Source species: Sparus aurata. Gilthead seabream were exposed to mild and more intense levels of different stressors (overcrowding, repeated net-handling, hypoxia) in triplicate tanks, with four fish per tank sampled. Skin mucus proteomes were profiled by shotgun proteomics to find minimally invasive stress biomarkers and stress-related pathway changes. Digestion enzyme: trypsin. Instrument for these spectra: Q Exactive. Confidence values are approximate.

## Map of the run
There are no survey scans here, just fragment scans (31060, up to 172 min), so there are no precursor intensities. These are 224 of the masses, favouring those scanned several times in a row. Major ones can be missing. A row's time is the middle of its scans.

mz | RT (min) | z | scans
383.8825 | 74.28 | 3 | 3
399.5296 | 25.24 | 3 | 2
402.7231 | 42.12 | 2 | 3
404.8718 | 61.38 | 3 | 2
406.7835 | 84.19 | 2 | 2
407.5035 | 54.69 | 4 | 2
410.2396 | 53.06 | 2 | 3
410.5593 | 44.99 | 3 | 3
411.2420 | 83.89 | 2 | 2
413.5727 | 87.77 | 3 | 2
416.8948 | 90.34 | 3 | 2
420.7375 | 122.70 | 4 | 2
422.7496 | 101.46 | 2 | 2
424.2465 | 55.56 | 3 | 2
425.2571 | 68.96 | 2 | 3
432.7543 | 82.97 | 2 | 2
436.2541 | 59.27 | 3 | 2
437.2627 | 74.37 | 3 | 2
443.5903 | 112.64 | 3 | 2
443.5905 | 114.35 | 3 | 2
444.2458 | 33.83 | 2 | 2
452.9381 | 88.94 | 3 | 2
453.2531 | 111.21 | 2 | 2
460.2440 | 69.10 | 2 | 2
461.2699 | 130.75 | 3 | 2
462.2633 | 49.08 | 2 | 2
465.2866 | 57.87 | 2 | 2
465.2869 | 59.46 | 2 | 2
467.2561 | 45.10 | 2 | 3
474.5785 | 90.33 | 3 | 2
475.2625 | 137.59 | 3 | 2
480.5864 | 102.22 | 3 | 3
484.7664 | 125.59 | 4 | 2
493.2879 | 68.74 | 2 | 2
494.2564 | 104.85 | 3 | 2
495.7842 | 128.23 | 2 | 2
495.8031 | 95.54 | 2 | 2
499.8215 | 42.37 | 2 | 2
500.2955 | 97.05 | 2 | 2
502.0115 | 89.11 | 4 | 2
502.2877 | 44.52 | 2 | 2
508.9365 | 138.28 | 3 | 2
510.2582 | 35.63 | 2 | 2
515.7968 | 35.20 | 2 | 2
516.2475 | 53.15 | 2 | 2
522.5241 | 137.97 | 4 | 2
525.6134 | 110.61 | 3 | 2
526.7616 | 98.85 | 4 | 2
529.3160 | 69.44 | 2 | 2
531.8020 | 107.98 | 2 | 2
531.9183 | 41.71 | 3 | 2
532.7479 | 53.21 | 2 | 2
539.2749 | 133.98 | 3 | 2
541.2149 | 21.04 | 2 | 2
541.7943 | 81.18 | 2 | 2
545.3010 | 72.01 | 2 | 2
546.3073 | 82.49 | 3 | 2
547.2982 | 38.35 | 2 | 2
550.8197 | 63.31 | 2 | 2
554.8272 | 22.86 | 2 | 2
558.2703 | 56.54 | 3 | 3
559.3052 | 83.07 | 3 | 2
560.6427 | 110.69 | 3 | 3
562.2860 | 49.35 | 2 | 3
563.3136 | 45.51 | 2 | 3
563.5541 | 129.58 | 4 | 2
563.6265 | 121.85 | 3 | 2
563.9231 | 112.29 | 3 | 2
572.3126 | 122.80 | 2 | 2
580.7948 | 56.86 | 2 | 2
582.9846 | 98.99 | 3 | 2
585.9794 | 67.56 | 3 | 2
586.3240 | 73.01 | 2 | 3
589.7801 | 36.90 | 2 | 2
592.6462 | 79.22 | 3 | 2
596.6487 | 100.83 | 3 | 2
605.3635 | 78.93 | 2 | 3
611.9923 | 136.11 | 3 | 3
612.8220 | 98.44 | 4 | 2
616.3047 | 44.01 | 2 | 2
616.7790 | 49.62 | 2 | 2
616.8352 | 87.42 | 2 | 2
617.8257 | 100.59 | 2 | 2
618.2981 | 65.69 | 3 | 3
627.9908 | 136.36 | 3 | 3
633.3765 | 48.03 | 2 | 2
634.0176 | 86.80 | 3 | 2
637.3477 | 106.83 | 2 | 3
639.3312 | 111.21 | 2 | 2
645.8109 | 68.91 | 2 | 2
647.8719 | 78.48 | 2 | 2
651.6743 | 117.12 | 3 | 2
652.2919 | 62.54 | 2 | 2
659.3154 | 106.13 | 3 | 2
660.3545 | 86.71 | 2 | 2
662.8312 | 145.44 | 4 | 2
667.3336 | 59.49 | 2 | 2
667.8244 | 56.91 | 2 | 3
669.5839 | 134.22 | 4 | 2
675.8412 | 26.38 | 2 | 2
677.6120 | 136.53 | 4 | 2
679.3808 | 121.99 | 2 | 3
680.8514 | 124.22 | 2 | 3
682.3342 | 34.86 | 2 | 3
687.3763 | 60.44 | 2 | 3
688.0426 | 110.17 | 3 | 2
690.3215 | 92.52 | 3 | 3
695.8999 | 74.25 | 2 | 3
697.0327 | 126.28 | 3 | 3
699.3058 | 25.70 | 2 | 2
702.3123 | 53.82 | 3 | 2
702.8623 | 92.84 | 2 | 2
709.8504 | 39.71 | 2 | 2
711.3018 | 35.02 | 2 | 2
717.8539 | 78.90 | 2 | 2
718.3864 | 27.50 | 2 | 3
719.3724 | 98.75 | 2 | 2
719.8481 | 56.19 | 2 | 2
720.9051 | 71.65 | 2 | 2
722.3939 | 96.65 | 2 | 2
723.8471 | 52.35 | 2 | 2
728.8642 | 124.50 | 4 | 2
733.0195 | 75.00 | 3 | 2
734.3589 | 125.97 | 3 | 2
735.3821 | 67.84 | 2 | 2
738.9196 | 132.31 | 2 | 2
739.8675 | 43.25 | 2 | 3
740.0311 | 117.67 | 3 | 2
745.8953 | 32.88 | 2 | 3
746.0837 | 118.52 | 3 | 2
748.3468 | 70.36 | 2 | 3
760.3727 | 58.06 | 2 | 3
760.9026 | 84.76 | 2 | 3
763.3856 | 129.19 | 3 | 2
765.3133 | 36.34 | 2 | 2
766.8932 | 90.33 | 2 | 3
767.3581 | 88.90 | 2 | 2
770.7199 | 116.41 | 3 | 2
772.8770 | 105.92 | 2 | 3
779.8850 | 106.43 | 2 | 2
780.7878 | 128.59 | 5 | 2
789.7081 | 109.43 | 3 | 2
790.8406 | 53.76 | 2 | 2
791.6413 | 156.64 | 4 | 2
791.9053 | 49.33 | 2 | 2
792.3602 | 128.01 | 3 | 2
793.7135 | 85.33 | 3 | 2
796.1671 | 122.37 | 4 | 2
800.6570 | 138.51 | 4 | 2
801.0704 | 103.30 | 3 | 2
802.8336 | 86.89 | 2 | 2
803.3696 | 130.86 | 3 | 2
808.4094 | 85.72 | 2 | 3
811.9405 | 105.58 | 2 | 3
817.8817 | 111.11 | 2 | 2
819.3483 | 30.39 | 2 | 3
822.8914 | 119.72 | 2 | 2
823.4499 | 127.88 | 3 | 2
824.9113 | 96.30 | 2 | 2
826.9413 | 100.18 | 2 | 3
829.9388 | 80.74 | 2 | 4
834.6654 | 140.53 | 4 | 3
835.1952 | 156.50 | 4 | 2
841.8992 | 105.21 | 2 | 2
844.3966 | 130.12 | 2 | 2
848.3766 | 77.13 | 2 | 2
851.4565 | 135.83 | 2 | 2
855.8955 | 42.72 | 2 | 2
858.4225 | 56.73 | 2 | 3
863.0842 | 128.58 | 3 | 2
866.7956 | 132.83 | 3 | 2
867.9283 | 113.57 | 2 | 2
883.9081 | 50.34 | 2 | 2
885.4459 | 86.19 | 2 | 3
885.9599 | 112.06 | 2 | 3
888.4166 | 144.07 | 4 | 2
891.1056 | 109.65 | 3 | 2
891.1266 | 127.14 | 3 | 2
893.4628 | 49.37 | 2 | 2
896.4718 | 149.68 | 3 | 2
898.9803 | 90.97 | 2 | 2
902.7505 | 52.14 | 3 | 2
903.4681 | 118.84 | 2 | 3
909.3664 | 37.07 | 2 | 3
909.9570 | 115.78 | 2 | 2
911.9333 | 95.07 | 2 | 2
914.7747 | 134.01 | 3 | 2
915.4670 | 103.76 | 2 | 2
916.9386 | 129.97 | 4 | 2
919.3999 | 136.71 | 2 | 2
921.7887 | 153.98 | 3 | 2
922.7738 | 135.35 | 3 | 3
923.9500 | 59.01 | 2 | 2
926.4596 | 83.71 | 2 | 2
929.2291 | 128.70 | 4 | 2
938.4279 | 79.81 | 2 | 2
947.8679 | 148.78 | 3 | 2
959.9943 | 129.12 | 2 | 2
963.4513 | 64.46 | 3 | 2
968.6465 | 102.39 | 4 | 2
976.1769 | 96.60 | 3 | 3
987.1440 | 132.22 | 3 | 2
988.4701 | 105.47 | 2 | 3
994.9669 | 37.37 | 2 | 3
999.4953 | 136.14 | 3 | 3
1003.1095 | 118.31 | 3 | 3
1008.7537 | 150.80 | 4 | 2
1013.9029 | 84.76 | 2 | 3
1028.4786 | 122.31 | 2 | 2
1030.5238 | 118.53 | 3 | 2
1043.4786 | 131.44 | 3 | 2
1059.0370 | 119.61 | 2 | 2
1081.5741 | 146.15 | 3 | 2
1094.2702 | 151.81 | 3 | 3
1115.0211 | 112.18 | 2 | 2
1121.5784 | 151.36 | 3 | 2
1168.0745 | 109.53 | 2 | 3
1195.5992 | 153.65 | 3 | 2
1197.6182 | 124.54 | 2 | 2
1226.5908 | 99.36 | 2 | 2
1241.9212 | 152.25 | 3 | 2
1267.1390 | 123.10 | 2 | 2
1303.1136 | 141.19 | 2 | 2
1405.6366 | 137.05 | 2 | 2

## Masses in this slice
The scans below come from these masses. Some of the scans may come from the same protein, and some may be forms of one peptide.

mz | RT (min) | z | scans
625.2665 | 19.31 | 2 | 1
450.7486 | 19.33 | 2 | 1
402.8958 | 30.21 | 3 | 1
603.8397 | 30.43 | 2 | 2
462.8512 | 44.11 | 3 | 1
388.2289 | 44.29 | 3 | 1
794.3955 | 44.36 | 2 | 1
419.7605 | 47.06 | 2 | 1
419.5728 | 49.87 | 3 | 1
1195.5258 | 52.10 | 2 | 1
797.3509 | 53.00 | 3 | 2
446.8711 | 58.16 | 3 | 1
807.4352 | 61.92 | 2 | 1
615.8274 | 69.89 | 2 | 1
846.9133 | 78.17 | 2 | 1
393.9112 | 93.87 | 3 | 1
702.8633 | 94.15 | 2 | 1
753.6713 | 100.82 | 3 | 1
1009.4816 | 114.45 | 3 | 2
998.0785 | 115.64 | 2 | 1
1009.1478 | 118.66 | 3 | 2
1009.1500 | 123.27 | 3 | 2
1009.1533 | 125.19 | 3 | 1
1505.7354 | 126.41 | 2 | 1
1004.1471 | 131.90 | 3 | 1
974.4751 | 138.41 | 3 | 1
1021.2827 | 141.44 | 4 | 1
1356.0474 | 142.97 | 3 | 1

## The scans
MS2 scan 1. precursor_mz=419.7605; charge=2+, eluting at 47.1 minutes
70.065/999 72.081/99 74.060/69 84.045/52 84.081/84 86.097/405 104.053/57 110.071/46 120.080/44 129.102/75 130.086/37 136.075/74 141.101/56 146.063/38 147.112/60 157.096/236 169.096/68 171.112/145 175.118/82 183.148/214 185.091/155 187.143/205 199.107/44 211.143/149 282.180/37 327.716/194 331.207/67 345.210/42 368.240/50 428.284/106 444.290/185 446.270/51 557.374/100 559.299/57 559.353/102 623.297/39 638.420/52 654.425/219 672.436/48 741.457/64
Top candidate: PSPLLVGR
Confidence: strong, 90%
Fragment ions: {"70.065": "immonium P", "72.081": "immonium V", "86.097": "immonium L/I", "157.096": "a2", "175.118": "y1", "183.148": "internal PL-CO", "185.091": "b2", "211.143": "internal PL", "327.716": "y6^2", "331.207": "y3", "444.290": "y4", "557.374": "y5", "654.425": "y6", "741.457": "y7"}

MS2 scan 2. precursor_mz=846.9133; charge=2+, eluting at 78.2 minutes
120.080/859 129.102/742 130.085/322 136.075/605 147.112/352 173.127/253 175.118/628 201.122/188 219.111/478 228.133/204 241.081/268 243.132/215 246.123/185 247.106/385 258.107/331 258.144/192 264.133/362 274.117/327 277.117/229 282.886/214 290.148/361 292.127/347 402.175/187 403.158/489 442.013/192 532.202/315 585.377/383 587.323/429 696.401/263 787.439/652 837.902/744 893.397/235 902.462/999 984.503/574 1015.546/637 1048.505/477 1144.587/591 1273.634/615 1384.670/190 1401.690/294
Top candidate: QYQEEIDSLNQVAR
Confidence: very strong, 99%
Source protein: FGFR1 oncogene partner 2 (FGFR1OP2, A0A671VYP5)
Fragment ions: {"136.075": "immonium Y", "173.127": "internal SL-CO", "175.118": "y1", "201.122": "internal SL", "228.133": "internal LN", "243.132": "internal EI", "258.107": "internal QE", "264.133": "a2", "274.117": "b2-H2O", "292.127": "b2", "402.175": "b3-H2O", "403.158": "b3-NH3", "532.202": "b4-NH3", "587.323": "y5", "787.439": "y7", "837.902": "prec-H2O^2", "902.462": "y8", "1015.546": "y9", "1144.587": "y10", "1273.634": "y11", "1384.670": "y12-NH3", "1401.690": "y12"}

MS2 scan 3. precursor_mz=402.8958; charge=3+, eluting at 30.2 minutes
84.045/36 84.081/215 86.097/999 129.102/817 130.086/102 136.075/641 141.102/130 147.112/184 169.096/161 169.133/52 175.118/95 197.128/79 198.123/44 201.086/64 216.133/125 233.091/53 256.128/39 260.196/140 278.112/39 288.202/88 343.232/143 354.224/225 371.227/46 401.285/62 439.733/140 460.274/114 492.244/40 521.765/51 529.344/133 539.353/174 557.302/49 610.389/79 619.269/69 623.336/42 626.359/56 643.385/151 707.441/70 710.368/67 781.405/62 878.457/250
Top candidate: LSKPASYAEIK
Confidence: very strong, 99%
Source protein: Glyceraldehyde-3-phosphate dehydrogenase (GAPDHS, A0A671WFH9)
Fragment ions: {"84.045": "immonium E-H2O", "84.081": "immonium K-NH3", "86.097": "immonium L/I", "129.102": "y1-H2O", "130.086": "y1-NH3", "136.075": "immonium Y", "141.102": "internal PA-CO", "147.112": "y1", "169.096": "internal PA", "198.123": "internal SK-H2O", "201.086": "internal AE", "216.133": "internal SK", "256.128": "internal PAS", "260.196": "y2", "371.227": "y3-H2O", "439.733": "y8^2", "460.274": "y4", "619.269": "internal PASYAE", "623.336": "y5", "710.368": "y6", "781.405": "y7", "878.457": "y8"}

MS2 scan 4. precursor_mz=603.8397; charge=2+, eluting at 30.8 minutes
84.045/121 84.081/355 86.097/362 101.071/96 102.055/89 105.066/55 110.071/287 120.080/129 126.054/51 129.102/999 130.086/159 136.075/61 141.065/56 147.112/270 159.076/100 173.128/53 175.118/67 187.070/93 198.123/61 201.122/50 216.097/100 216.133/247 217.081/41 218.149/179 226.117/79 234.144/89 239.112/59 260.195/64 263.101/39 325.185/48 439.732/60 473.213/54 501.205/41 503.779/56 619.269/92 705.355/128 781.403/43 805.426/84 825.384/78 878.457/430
Same neutral mass as scan 3, at another charge. Shared peaks include that scan's y1, y2, y7, y8 and y8^2.
Top candidate: LSKPASYAEIK
Confidence: very strong, 99%
Source protein: Glyceraldehyde-3-phosphate dehydrogenase (GAPDHS, A0A671WFH9)
Fragment ions: {"84.045": "immonium E-H2O", "84.081": "immonium K-NH3", "86.097": "immonium L/I", "102.055": "immonium E", "129.102": "y1-H2O", "130.086": "y1-NH3", "136.075": "immonium Y", "147.112": "y1", "173.128": "a2", "201.122": "b2", "260.195": "y2", "439.732": "y8^2", "503.779": "y9^2", "619.269": "internal PASYAE", "781.403": "y7", "878.457": "y8"}

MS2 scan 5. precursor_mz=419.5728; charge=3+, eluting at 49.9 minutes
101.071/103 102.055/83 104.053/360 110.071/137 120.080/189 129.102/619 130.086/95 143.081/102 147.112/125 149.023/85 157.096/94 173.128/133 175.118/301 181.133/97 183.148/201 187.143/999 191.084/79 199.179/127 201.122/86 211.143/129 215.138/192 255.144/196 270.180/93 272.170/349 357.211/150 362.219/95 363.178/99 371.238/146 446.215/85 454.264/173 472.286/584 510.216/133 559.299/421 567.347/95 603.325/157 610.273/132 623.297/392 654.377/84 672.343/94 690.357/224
Top candidate: KVEPISMTVPR
Confidence: very strong, 99%
Source protein: Coronin (CORO1B, A0A671W8P9)
Fragment ions: {"102.055": "immonium E", "104.053": "immonium M", "175.118": "y1", "211.143": "b2-NH3", "255.144": "y2-NH3", "272.170": "y2", "357.211": "b3", "371.238": "y3", "454.264": "b4", "472.286": "y4", "567.347": "b5", "603.325": "y5", "654.377": "b6", "672.343": "y6-H2O", "690.357": "y6"}

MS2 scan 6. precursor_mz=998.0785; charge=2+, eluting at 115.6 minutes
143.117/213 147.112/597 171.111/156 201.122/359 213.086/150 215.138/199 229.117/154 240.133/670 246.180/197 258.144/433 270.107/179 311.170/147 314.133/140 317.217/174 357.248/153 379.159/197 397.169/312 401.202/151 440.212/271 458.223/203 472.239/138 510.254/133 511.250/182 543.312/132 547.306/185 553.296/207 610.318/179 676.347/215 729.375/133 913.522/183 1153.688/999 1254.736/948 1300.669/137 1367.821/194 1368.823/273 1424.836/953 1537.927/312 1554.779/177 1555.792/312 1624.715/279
Top candidate: AVGTELGITPVIIRGEELK
Confidence: strong, 90%
Source protein: Aminopeptidase like 1 (NPEPL1, A0A671YI76)
Fragment ions: {"143.117": "a2", "147.112": "y1", "171.111": "b2", "215.138": "internal IT", "240.133": "internal VGT-H2O", "258.144": "internal VGT", "311.170": "b4-H2O", "401.202": "internal GTEL", "440.212": "b5-H2O", "458.223": "b5", "553.296": "b6-H2O", "610.318": "b7-H2O", "1153.688": "y10", "1254.736": "y11", "1367.821": "y12", "1368.823": "y12 13C", "1424.836": "y13", "1537.927": "y14"}

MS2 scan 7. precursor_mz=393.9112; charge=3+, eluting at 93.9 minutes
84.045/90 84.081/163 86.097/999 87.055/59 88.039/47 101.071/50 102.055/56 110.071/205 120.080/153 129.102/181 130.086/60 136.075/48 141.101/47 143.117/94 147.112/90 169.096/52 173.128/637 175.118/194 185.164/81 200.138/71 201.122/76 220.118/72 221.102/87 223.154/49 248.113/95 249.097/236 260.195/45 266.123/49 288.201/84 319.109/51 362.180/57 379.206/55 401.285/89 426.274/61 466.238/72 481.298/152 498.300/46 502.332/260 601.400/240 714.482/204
Top candidate: SLQHIVTLLR
Confidence: very strong, 99%
Source protein: Conserved oligomeric Golgi complex subunit 7 (COG7, A0A671WGS4)
Fragment ions: {"84.045": "immonium Q-NH3", "86.097": "immonium L/I", "101.071": "immonium Q", "110.071": "immonium H", "173.128": "a2", "175.118": "y1", "201.122": "b2", "266.123": "internal QH", "288.201": "y2", "379.206": "internal LQH", "401.285": "y3", "426.274": "y7^2", "466.238": "b4", "481.298": "y8-H2O^2", "502.332": "y4", "601.400": "y5", "714.482": "y6"}

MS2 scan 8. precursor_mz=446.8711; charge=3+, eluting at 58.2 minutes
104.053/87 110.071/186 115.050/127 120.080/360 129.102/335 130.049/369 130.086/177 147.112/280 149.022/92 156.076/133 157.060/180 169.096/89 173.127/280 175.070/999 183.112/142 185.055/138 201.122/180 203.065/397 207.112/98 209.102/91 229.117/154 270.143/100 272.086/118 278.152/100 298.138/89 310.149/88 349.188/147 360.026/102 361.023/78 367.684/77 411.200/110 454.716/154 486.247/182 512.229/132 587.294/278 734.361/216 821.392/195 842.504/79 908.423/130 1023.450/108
Top candidate: DSLDSSFTHAMK
Confidence: very strong, 99%
Source protein: KH domain-containing, RNA-binding, signal transduction-associated protein 1 (KHDRBS1, A0A671XDZ3)
Fragment ions: {"104.053": "immonium M", "110.071": "immonium H", "120.080": "immonium F", "129.102": "y1-H2O", "130.086": "y1-NH3", "147.112": "y1", "173.127": "internal SL-CO", "175.070": "a2", "183.112": "internal SL-H2O", "185.055": "b2-H2O", "201.122": "internal SL", "203.065": "b2", "209.102": "internal HA", "229.117": "internal LD", "278.152": "y2", "298.138": "b3-H2O", "310.149": "internal THA", "349.188": "y3", "367.684": "y6^2", "411.200": "y7^2", "454.716": "y8^2", "486.247": "y4", "512.229": "y9^2", "587.294": "y5", "734.361": "y6", "821.392": "y7", "908.423": "y8", "1023.450": "y9"}

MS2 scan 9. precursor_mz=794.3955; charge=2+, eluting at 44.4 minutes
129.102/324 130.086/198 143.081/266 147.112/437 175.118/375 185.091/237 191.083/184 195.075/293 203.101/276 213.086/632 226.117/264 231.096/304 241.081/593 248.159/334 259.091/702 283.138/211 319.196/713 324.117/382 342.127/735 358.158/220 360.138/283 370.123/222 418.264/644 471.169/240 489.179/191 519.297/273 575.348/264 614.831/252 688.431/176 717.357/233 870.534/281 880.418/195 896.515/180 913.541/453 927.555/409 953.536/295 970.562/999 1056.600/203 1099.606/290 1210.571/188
Top candidate: ETEEEGPQLR(cit)VATK
Confidence: strong, 90%
Source protein: Coronin (CORO1B, A0A671W8P9)
Fragment ions: {"129.102": "y1-H2O", "130.086": "y1-NH3", "147.112": "y1", "203.101": "a2", "213.086": "b2-H2O", "226.117": "internal PQ", "231.096": "b2", "241.081": "internal EE-H2O", "248.159": "y2", "259.091": "internal EE", "283.138": "internal GPQ", "319.196": "y3", "342.127": "b3-H2O", "360.138": "b3", "418.264": "y4", "471.169": "b4-H2O", "489.179": "b4", "575.348": "y5", "614.831": "y11^2", "688.431": "y6", "896.515": "y8-NH3", "913.541": "y8", "953.536": "y9-NH3", "970.562": "y9", "1099.606": "y10"}

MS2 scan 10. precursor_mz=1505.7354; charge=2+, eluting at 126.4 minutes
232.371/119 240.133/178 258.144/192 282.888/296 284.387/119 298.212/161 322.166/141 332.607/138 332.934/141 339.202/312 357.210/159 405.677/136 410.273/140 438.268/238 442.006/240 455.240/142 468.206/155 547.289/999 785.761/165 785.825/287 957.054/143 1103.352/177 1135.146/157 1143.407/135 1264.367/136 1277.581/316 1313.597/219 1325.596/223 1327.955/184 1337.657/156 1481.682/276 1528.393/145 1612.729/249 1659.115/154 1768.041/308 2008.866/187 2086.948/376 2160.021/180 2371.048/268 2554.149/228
Top candidate: VVVSAPSPDAPMFVMGVNEEKYDPATMK isolated at M+1
Confidence: strong, 90%
Source protein: Glyceraldehyde-3-phosphate dehydrogenase (GAPDHS, A0A671WFH9)
Fragment ions: {"240.133": "internal VSA-H2O", "258.144": "internal VSA", "298.212": "b3", "357.210": "internal VVSA", "438.268": "b5-H2O", "468.206": "internal PSPDA", "547.289": "y5", "1277.581": "y23^2", "1325.596": "y11", "1481.682": "y13", "1612.729": "y14", "2086.948": "y18", "2554.149": "y23"}

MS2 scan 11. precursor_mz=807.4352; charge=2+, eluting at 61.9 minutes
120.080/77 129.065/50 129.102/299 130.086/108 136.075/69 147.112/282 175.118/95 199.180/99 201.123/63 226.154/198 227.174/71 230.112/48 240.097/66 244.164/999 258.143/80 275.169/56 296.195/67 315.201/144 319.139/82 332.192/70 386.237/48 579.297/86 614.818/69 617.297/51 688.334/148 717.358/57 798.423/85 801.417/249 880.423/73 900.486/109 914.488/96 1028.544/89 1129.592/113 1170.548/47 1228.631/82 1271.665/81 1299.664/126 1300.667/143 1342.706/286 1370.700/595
Top candidate: VTIVSREEWGAAAPK
Confidence: very strong, 99%
Source protein: Peptidoglycan recognition protein 5 (pglyrp5, A0A671V1U8)
Fragment ions: {"129.065": "internal GA", "129.102": "y1-H2O", "130.086": "y1-NH3", "147.112": "y1", "201.123": "b2", "226.154": "y2-H2O", "244.164": "y2", "296.195": "b3-H2O", "315.201": "y3", "386.237": "y4", "579.297": "b10^2", "614.818": "b11^2", "798.423": "prec-H2O^2", "914.488": "b8", "1228.631": "b11", "1271.665": "a12", "1299.664": "b12", "1300.667": "y12", "1342.706": "a13", "1370.700": "b13"}

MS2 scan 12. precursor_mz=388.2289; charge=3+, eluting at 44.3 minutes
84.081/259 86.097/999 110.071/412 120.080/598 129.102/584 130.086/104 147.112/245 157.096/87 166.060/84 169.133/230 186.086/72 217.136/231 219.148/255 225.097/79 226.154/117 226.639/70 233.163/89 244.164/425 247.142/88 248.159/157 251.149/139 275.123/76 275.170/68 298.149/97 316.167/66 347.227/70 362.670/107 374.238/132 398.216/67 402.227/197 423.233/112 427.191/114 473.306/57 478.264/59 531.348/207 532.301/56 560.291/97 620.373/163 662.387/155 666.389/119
Top candidate: VFIHHTALPK
Confidence: very strong, 99%
Source protein: Peptidoglycan recognition protein 5 (pglyrp5, A0A671V1U8)
Fragment ions: {"84.081": "immonium K-NH3", "86.097": "immonium L/I", "110.071": "immonium H", "120.080": "immonium F", "129.102": "y1-H2O", "130.086": "y1-NH3", "147.112": "y1", "219.148": "a2", "226.154": "y2-H2O", "244.164": "y2", "247.142": "b2", "251.149": "internal IH", "275.123": "internal HH", "398.216": "internal FIH", "402.227": "y7^2", "423.233": "internal HTAL", "532.301": "y9^2", "666.389": "y6"}

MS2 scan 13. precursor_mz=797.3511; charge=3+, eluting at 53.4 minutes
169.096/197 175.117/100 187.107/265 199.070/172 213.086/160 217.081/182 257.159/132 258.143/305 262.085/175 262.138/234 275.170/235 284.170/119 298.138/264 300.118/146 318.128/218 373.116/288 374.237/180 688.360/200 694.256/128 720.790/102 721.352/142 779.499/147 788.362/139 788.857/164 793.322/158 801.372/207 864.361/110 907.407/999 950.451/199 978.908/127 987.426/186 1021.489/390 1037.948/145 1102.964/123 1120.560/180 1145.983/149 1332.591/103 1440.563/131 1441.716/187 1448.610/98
Top candidate: VSETC(cam)PDC(cam)PSHVAFDNAEVQK
Confidence: very strong, 99%
Source protein: Fetuin B (LOC115591718, A0A671VS13)
Fragment ions: {"169.096": "b2-H2O", "187.107": "b2", "199.070": "internal SE-H2O", "213.086": "internal PD", "217.081": "internal SE", "257.159": "y2-H2O", "258.143": "y2-NH3", "262.085": "internal TC(cam)", "275.170": "y2", "298.138": "b3-H2O", "300.118": "internal SET-H2O", "318.128": "internal SET", "373.116": "internal C(cam)PD", "374.237": "y3", "688.360": "y6", "694.256": "internal PDC(cam)PSH", "720.790": "b13^2", "721.352": "y13^2", "801.372": "y14^2", "907.407": "y16^2", "950.451": "y8", "978.908": "y17-NH3^2", "987.426": "y17^2", "1021.489": "y9", "1037.948": "y18^2", "1120.560": "y10", "1145.983": "y20^2", "1440.563": "b13", "1441.716": "y13"}

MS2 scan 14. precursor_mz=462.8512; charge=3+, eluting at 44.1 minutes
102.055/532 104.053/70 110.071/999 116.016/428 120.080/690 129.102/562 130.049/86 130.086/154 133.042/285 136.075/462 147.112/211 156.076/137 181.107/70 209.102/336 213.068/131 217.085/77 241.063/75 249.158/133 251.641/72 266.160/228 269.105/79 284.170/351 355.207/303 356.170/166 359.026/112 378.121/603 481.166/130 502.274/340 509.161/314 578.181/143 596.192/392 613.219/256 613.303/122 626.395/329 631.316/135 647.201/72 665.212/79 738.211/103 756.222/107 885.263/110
Top candidate: C(pyrocam)PHMSC(cam)EFAHK
Confidence: moderate, 75%
Source protein: Fetuin B (LOC115591718, A0A671VS13), if the peptide is right
Fragment ions: {"102.055": "immonium E", "104.053": "immonium M", "110.071": "immonium H", "116.016": "a1", "120.080": "immonium F", "129.102": "y1-H2O", "130.086": "y1-NH3", "133.042": "immonium C(cam)", "147.112": "y1", "181.107": "internal AH-CO", "209.102": "internal AH", "213.068": "a2", "241.063": "b2", "251.641": "y4^2", "266.160": "y2-H2O", "269.105": "internal HM", "284.170": "y2", "355.207": "y3", "356.170": "internal FAH", "378.121": "b3", "481.166": "a4", "502.274": "y4", "509.161": "b4", "578.181": "b5-H2O", "596.192": "b5", "613.219": "internal PHMSC(cam)", "613.303": "y5-H2O", "631.316": "y5", "738.211": "b6-H2O", "756.222": "b6", "885.263": "b7"}

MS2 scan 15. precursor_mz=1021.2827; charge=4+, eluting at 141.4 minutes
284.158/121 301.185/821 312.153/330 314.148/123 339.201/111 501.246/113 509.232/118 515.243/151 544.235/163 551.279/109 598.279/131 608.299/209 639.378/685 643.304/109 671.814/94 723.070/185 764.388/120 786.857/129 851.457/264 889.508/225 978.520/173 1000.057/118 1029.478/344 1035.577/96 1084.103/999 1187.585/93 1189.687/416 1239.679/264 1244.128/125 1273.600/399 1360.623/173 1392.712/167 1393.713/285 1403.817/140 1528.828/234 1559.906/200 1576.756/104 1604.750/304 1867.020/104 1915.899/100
Top candidate: MLPAMDRPM(ox)TLPSFPDVPAGGPEVGVTLPLKPDPQIPGK
Confidence: weak, 45%
Other possibilities: MLPAM(ox)DRPMTLPSFPDVPAGGPEVGVTLPLKPDPQIPGK, very weak, 25%; M(ox)LPAMDRPMTLPSFPDVPAGGPEVGVTLPLKPDPQIPGK, very weak, 15%
Positional isomers that this scan does not fully resolve.
Source protein: Fetuin B (LOC115591718, A0A671VS13)
Fragment ions under the best match: {"284.158": "y3-NH3", "301.185": "y3", "312.153": "internal PDV", "339.201": "internal PQI", "509.232": "internal PAGGPE", "544.235": "internal PSFPD", "551.279": "internal PDPQI", "639.378": "y6", "643.304": "internal PM(ox)TLPS", "723.070": "y22^3", "851.457": "y8", "1000.057": "y20^2", "1035.577": "y21^2", "1084.103": "y22^2", "1189.687": "y11", "1239.679": "y25^2", "1273.600": "b11", "1403.817": "y13", "1559.906": "y15", "1576.756": "a14", "1604.750": "b14", "1915.899": "b17"}

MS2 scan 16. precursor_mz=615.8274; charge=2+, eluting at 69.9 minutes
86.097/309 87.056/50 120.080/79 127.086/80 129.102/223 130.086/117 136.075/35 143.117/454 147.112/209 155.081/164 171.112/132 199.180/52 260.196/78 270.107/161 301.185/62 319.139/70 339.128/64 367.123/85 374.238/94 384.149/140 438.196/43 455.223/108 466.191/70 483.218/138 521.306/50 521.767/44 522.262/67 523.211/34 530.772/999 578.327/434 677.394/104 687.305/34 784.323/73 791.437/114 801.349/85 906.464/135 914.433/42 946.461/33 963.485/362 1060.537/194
Top candidate: QADFQPNIIGK
Confidence: weak, 50%
Other possibilities: NPLEFNQAGLK, very weak, 25%
The evidence is split between these peptides.
Source protein: Dynein axonemal heavy chain 2 (DNAH2, A0A671XQT1), if the peptide is right
Fragment ions under the best match: {"86.097": "immonium L/I", "87.056": "immonium N", "120.080": "immonium F", "129.102": "y1-H2O", "130.086": "y1-NH3", "147.112": "y1", "687.305": "b6", "784.323": "b7-NH3", "801.349": "b7", "914.433": "b8"}

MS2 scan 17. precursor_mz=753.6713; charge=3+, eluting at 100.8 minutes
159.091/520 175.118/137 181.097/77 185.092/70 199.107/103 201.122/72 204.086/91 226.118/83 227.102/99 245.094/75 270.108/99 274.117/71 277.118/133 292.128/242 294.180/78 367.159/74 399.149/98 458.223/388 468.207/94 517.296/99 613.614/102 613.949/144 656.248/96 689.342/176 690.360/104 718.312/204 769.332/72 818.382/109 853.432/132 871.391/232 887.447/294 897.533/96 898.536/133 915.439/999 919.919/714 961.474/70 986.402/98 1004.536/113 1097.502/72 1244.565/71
Top candidate: SGFEPPGDVEFEDYGQAMKR
Confidence: strong, 90%
Source protein: Formin binding protein 1 (FNBP1, A0A671X658)
Fragment ions: {"175.118": "y1", "270.108": "internal PGD", "274.117": "b3-H2O", "292.128": "b3", "367.159": "internal PPGD", "853.432": "y7", "871.391": "y15^2", "919.919": "y16^2", "1097.502": "y9", "1244.565": "y10"}

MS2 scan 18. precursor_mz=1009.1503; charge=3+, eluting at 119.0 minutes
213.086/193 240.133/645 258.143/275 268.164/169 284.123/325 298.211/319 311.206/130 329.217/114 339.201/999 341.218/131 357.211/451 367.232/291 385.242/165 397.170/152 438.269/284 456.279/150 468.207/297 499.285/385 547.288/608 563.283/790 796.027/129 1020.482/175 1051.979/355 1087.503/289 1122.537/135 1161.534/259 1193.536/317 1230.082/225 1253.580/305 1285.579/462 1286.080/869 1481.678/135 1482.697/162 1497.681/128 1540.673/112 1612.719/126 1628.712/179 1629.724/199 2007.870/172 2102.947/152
Top candidate: VVVSAPSPDAPMFVMGVNEEKYDPATM(ox)K
Confidence: weak, 50%
Other possibilities: VVVSAPSPDAPMFVM(ox)GVNEEKYDPATMK, very weak, 20%; VVVSAPSPDAPM(ox)FVMGVNEEKYDPATMK, very weak, 15%
Positional isomers that this scan does not fully resolve.
Source protein: Glyceraldehyde-3-phosphate dehydrogenase (GAPDHS, A0A671WFH9)
Fragment ions under the best match: {"240.133": "internal VSA-H2O", "258.143": "internal VSA", "284.123": "internal PDA", "298.211": "b3", "357.211": "internal VVSA", "367.232": "b4-H2O", "385.242": "b4", "397.170": "internal PSPD", "438.269": "b5-H2O", "456.279": "b5", "468.207": "internal PSPDA", "499.285": "y5-CH4SO", "563.283": "y5", "1051.979": "y18^2", "1087.503": "y19^2", "1161.534": "y21-CH4SO^2", "1193.536": "y21^2", "1253.580": "y23-CH4SO^2", "1285.579": "y23^2", "1286.080": "y23^2 13C", "1497.681": "y13", "1628.712": "y14", "1629.724": "y14 13C", "2102.947": "y18"}

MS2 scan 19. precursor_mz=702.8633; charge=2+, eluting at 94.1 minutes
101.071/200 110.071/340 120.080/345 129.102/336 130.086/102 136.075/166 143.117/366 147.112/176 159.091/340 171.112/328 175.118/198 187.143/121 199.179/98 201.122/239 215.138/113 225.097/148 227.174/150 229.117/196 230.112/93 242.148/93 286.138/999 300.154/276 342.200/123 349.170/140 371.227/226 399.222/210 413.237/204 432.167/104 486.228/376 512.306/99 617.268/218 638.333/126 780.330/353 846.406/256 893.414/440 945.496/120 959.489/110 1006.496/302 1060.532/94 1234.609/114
Top candidate: VADLLLYMHSKD
Confidence: very strong, 99%
Source protein: Glyceraldehyde-3-phosphate dehydrogenase (GAPDHS, A0A671WFH9)
Fragment ions: {"110.071": "immonium H", "136.075": "immonium Y", "143.117": "a2", "171.112": "b2", "199.179": "internal LL-CO", "201.122": "internal DL-CO", "225.097": "internal HS", "227.174": "internal LL", "229.117": "internal DL", "286.138": "b3", "300.154": "internal ADL", "342.200": "internal DLL", "349.170": "y3", "371.227": "a4", "399.222": "b4", "413.237": "internal ADLL", "432.167": "internal YMH", "486.228": "y4", "512.306": "b5", "617.268": "y5", "780.330": "y6", "893.414": "y7", "1006.496": "y8", "1234.609": "y10"}

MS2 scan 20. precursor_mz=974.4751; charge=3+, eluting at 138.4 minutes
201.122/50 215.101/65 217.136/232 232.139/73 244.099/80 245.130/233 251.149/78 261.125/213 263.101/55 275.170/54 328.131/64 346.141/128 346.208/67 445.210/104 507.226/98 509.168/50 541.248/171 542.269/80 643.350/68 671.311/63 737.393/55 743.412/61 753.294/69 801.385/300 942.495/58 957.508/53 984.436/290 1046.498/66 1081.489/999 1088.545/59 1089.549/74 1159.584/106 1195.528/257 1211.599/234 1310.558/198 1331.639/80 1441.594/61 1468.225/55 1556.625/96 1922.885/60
Top candidate: LM(ox)VDGNAIAVYQC(cam)MKPAEIPWGDAGAK
Confidence: weak, 55%
Source protein: Glyceraldehyde-3-phosphate dehydrogenase (GAPDHS, A0A671WFH9), if the peptide is right
Fragment ions: {"201.122": "y2-NH3", "261.125": "b2", "275.170": "y3", "346.208": "y4", "801.385": "y8", "1046.498": "y19^2", "1211.599": "y12"}
Likely also present: MLFDMDNPPSEEYFGR/2 at m/z 974.42, with y2 232.139, b2 245.130, b4 507.226, y4 542.269, y5 671.311, b6 753.294, y8 984.436, y9 1081.489, y10 1195.528, y11 1310.558, y12 1441.594, y13 1556.625

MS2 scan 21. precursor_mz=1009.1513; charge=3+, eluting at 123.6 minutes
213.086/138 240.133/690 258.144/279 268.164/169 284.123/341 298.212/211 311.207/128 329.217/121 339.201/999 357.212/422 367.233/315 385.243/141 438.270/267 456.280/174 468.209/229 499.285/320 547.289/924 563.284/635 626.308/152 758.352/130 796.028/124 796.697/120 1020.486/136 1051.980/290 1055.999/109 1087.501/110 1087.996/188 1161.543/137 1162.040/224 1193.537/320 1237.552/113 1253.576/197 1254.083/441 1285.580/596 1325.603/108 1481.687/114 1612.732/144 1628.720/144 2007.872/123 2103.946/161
Top candidate: VVVSAPSPDAPM(ox)FVMGVNEEKYDPATMK
Confidence: weak, 45%
Other possibilities: VVVSAPSPDAPMFVM(ox)GVNEEKYDPATMK, weak, 40%
Positional isomers that this scan does not fully resolve.
Source protein: Glyceraldehyde-3-phosphate dehydrogenase (GAPDHS, A0A671WFH9)
Fragment ions under the best match: {"240.133": "internal VSA-H2O", "258.144": "internal VSA", "284.123": "internal PDA", "298.212": "b3", "357.212": "internal VVSA", "367.233": "b4-H2O", "385.243": "b4", "438.270": "b5-H2O", "456.280": "b5", "468.209": "internal PSPDA", "547.289": "y5", "1051.980": "y18^2", "1087.501": "y19^2", "1087.996": "y19^2 13C", "1161.543": "y21-CH4SO^2", "1162.040": "y21-CH4SO^2 13C", "1193.537": "y21^2", "1253.576": "y23-CH4SO^2", "1254.083": "y23-CH4SO^2 13C", "1285.580": "y23^2", "1325.603": "y11", "1481.687": "y13", "1612.732": "y14"}

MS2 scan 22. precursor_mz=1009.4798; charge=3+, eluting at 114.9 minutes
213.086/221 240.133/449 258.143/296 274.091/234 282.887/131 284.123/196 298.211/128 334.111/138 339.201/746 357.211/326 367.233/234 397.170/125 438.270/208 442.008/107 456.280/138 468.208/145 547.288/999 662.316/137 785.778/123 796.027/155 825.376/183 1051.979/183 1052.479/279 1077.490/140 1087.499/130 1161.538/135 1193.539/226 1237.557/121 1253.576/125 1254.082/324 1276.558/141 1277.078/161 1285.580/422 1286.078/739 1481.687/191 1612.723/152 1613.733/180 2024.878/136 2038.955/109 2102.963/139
Top candidate: VVVSAPSPDAPM(ox)FVMGVNEEKYDPATMK isolated at M+1
Confidence: moderate, 80%
Source protein: Glyceraldehyde-3-phosphate dehydrogenase (GAPDHS, A0A671WFH9), if the peptide is right
Fragment ions: {"240.133": "internal VSA-H2O", "258.143": "internal VSA", "284.123": "internal PDA", "298.211": "b3", "357.211": "internal VVSA", "367.233": "b4-H2O", "397.170": "internal PSPD", "438.270": "b5-H2O", "456.280": "b5", "468.208": "internal PSPDA", "547.288": "y5", "662.316": "y6", "825.376": "y7", "1051.979": "y18^2", "1052.479": "y18^2 13C", "1087.499": "y19^2", "1161.538": "y21-CH4SO^2", "1193.539": "y21^2", "1253.576": "y23-CH4SO^2", "1254.082": "y23-CH4SO^2 13C", "1285.580": "y23^2", "1286.078": "y23^2 13C", "1481.687": "y13", "1612.723": "y14", "1613.733": "y14 13C", "2038.955": "y18-CH4SO", "2102.963": "y18"}

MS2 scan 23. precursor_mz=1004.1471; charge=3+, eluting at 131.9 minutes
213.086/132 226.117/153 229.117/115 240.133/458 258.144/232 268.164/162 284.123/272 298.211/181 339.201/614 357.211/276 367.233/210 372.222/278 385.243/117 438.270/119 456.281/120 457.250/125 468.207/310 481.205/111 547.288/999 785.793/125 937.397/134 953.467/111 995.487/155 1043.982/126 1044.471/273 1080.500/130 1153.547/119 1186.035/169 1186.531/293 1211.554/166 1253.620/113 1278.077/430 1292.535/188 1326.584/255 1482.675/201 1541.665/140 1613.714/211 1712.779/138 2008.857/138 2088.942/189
Top candidate: VVVSAPSPDAPMFVMGVN(deam)EEKYDPATMK
Confidence: strong, 90%
Source protein: Glyceraldehyde-3-phosphate dehydrogenase (GAPDHS, A0A671WFH9)
Fragment ions: {"213.086": "internal PD", "240.133": "internal EK-H2O", "258.144": "internal EK", "284.123": "internal PDA", "298.211": "b3", "357.211": "internal VVSA", "367.233": "b4-H2O", "385.243": "b4", "438.270": "b5-H2O", "456.281": "b5", "468.207": "internal PSPDA", "547.288": "y5", "953.467": "y8", "1044.471": "y18^2", "1186.035": "y21^2", "1186.531": "y21^2 13C", "1211.554": "y10", "1278.077": "y23^2", "1326.584": "y11", "1482.675": "y13", "1613.714": "y14", "1712.779": "y15"}

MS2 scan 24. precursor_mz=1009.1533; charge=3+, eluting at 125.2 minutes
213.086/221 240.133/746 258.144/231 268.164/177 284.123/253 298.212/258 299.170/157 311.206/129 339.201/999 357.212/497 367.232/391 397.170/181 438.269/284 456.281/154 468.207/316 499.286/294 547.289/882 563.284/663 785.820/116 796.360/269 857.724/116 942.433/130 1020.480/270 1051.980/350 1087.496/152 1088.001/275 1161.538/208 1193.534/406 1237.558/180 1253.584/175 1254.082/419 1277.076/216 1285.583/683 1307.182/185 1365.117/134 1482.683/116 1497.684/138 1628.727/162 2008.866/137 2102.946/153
Relative to scan 23, the neutral mass is about 15.02 Da heavier. Shared peaks include that scan's b3 and b5. Shifted by that mass, divided by the ion's charge: scan 23's y13 to 1497.684, y14 to 1628.727, y18^2 to 1051.980, y21^2 to 1193.534, y23^2 to 1285.583.
Top candidate: VVVSAPSPDAPMFVMGVNEEKYDPATM(ox)K
Confidence: strong, 85%
Source protein: Glyceraldehyde-3-phosphate dehydrogenase (GAPDHS, A0A671WFH9)
Fragment ions: {"240.133": "internal VSA-H2O", "258.144": "internal VSA", "284.123": "internal PDA", "298.212": "b3", "357.212": "internal VVSA", "367.232": "b4-H2O", "397.170": "internal PSPD", "438.269": "b5-H2O", "456.281": "b5", "468.207": "internal PSPDA", "499.286": "y5-CH4SO", "563.284": "y5", "1051.980": "y18^2", "1087.496": "y19^2", "1088.001": "y19^2 13C", "1161.538": "y21-CH4SO^2", "1193.534": "y21^2", "1253.584": "y23-CH4SO^2", "1254.082": "y23-CH4SO^2 13C", "1277.076": "y23-NH3^2", "1285.583": "y23^2", "1497.684": "y13", "1628.727": "y14", "2102.946": "y18"}

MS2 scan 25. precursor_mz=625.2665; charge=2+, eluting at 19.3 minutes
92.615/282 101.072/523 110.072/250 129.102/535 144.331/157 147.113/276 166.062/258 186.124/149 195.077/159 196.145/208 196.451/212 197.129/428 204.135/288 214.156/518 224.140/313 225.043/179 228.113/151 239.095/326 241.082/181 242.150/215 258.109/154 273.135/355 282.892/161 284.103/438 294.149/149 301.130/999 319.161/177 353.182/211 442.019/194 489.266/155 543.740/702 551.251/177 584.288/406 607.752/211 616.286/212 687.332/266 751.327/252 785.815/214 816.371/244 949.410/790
Top candidate: YHGEVSEEDGK
Confidence: strong, 90%
Source protein: Glyceraldehyde-3-phosphate dehydrogenase (GAPDHS, A0A671WFH9)
Fragment ions: {"110.072": "immonium H", "129.102": "y1-H2O", "147.113": "y1", "186.124": "y2-H2O", "204.135": "y2", "273.135": "a2", "301.130": "b2", "319.161": "y3", "543.740": "y10^2", "949.410": "y9"}

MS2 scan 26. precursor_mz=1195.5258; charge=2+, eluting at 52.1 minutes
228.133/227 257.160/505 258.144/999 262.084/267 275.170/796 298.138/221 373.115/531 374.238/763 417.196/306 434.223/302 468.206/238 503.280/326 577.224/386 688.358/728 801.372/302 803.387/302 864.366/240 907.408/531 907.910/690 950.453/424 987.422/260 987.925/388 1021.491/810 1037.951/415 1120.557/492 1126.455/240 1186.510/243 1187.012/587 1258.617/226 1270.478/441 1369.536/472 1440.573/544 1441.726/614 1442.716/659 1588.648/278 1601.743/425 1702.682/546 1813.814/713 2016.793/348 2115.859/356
The same neutral mass as scan 13, in a different charge state. The peaks in common include that scan's y6, y8, y9, y10, y14^2, y16^2, y17^2 and y18^2.
Top candidate: VSETC(cam)PDC(cam)PSHVAFDNAEVQK
Confidence: very strong, 99%
Source protein: Fetuin B (LOC115591718, A0A671VS13)
Fragment ions: {"228.133": "internal VQ", "257.160": "y2-H2O", "258.144": "y2-NH3", "262.084": "internal TC(cam)", "275.170": "y2", "298.138": "b3-H2O", "373.115": "internal C(cam)PD", "374.238": "y3", "417.196": "b4", "503.280": "y4", "577.224": "b5", "688.358": "y6", "801.372": "y14^2", "803.387": "y7", "907.408": "y16^2", "907.910": "y16^2 13C", "950.453": "y8", "987.422": "y17^2", "987.925": "y17^2 13C", "1021.491": "y9", "1037.951": "y18^2", "1120.557": "y10", "1186.510": "prec-H2O^2", "1187.012": "prec-NH3^2", "1270.478": "b11", "1369.536": "b12", "1440.573": "b13", "1601.743": "y14", "1702.682": "b15", "1813.814": "y16", "2016.793": "b18", "2115.859": "b19"}

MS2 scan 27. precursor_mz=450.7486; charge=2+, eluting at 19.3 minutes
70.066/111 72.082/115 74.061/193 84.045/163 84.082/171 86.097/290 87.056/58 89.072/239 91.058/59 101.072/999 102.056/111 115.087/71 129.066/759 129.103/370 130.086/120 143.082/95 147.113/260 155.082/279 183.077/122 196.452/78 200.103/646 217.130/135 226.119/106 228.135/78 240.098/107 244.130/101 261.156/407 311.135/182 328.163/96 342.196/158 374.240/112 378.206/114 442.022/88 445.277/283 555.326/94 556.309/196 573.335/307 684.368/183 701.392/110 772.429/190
Top candidate: GAAQQALNK
Confidence: very strong, 99%
Source protein: Fetuin B (LOC115591718, A0A671VS13)
Fragment ions: {"84.045": "immonium Q-NH3", "84.082": "immonium K-NH3", "86.097": "immonium L/I", "87.056": "immonium N", "101.072": "a2", "115.087": "internal AA-CO", "129.066": "b2", "129.103": "y1-H2O", "130.086": "y1-NH3", "143.082": "internal AA", "147.113": "y1", "200.103": "b3", "228.135": "internal LN", "244.130": "y2-NH3", "261.156": "y2", "311.135": "b4-NH3", "328.163": "b4", "374.240": "y3", "378.206": "y7-NH3^2", "445.277": "y4", "556.309": "y5-NH3", "573.335": "y5", "684.368": "y6-NH3", "701.392": "y6", "772.429": "y7"}

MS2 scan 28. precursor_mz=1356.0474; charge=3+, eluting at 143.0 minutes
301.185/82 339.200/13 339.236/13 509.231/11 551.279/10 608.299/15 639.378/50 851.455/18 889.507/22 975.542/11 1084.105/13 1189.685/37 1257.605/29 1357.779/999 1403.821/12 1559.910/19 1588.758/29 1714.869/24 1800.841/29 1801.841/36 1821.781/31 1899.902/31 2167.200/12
Top candidate: MLPAMDRPMTLPSFPDVPAGGPEVGVTLPLKPDPQIPGK
Confidence: strong, 90%
Source protein: Fetuin B (LOC115591718, A0A671VS13)
Fragment ions: {"301.185": "y3", "339.200": "internal PQI", "339.236": "internal PLK", "509.231": "internal PAGGPE", "551.279": "internal PDPQI", "639.378": "y6", "851.455": "y8", "1084.105": "y22^2", "1189.685": "y11", "1257.605": "b11", "1403.821": "y13", "1559.910": "y15", "1588.758": "b14", "1800.841": "b16", "1801.841": "b16 13C", "1899.902": "b17", "2167.200": "y22"}

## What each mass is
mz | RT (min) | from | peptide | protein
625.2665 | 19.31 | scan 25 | YHGEVSEEDGK | GAPDHS
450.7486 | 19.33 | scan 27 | GAAQQALNK | Fetuin B (A0A671VS13)
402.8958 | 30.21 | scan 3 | LSKPASYAEIK | GAPDHS
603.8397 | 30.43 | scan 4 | LSKPASYAEIK | GAPDHS
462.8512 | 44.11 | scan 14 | C(pyrocam)PHMSC(cam)EFAHK (uncertain) | Fetuin B (A0A671VS13), if the peptide is right
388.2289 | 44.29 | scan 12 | VFIHHTALPK | pglyrp5
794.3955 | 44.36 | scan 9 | ETEEEGPQLR(cit)VATK | CORO1B
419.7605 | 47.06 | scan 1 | PSPLLVGR | -
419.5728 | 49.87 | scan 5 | KVEPISMTVPR | CORO1B
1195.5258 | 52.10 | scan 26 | VSETC(cam)PDC(cam)PSHVAFDNAEVQK | Fetuin B (A0A671VS13)
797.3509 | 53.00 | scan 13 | VSETC(cam)PDC(cam)PSHVAFDNAEVQK | Fetuin B (A0A671VS13)
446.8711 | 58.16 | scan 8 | DSLDSSFTHAMK | KHDRBS1
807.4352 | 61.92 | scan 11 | VTIVSREEWGAAAPK | pglyrp5
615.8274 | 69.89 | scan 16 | QADFQPNIIGK (uncertain) | DNAH2, if the peptide is right
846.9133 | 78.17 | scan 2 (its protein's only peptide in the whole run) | QYQEEIDSLNQVAR | FGFR1OP2 (rests on one peptide)
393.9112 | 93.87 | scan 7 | SLQHIVTLLR | COG7
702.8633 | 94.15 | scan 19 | VADLLLYMHSKD | GAPDHS
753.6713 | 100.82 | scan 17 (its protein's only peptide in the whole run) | SGFEPPGDVEFEDYGQAMKR | FNBP1 (rests on one peptide)
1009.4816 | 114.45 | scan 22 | VVVSAPSPDAPM(ox)FVMGVNEEKYDPATMK isolated at M+1 (uncertain) | GAPDHS, if the peptide is right
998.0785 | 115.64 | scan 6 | AVGTELGITPVIIRGEELK | NPEPL1
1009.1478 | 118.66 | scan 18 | VVVSAPSPDAPMFVMGVNEEKYDPATM(ox)K (site uncertain) | GAPDHS
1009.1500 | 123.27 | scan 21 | VVVSAPSPDAPM(ox)FVMGVNEEKYDPATMK (site uncertain) | GAPDHS
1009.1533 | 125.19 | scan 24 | VVVSAPSPDAPMFVMGVNEEKYDPATM(ox)K | GAPDHS
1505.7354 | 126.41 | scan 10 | VVVSAPSPDAPMFVMGVNEEKYDPATMK isolated at M+1 | GAPDHS
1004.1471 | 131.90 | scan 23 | VVVSAPSPDAPMFVMGVN(deam)EEKYDPATMK | GAPDHS
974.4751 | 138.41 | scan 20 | LM(ox)VDGNAIAVYQC(cam)MKPAEIPWGDAGAK (uncertain) | GAPDHS, if the peptide is right
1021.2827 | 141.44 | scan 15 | MLPAMDRPM(ox)TLPSFPDVPAGGPEVGVTLPLKPDPQIPGK (site uncertain) | Fetuin B (A0A671VS13)
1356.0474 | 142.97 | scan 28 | MLPAMDRPMTLPSFPDVPAGGPEVGVTLPLKPDPQIPGK | Fetuin B (A0A671VS13)

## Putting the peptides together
- Scans 3, 4, 10, 18, 19, 21, 23, 24 and 25: 4 peptides of Glyceraldehyde-3-phosphate dehydrogenase (GAPDHS, A0A671WFH9). These scans cover residues 55-65, 118-145, 249-259 and 324-335 of its 335 residues. Scans 20 and 22 may belong here too.
- Scans 5 and 9: 2 peptides of Coronin (CORO1B, A0A671W8P9). These scans cover residues 345-355 and 439-452 of its 504 residues.
- Scans 11 and 12: 2 peptides of Peptidoglycan recognition protein 5 (pglyrp5, A0A671V1U8). These scans cover residues 5-19 and 32-41 of its 168 residues.
- Scans 13, 15, 26, 27 and 28: 3 peptides of Fetuin B (LOC115591718, A0A671VS13). These scans cover residues 123-131, 228-248 and 514-552 of its 592 residues. Scan 14 may belong here too.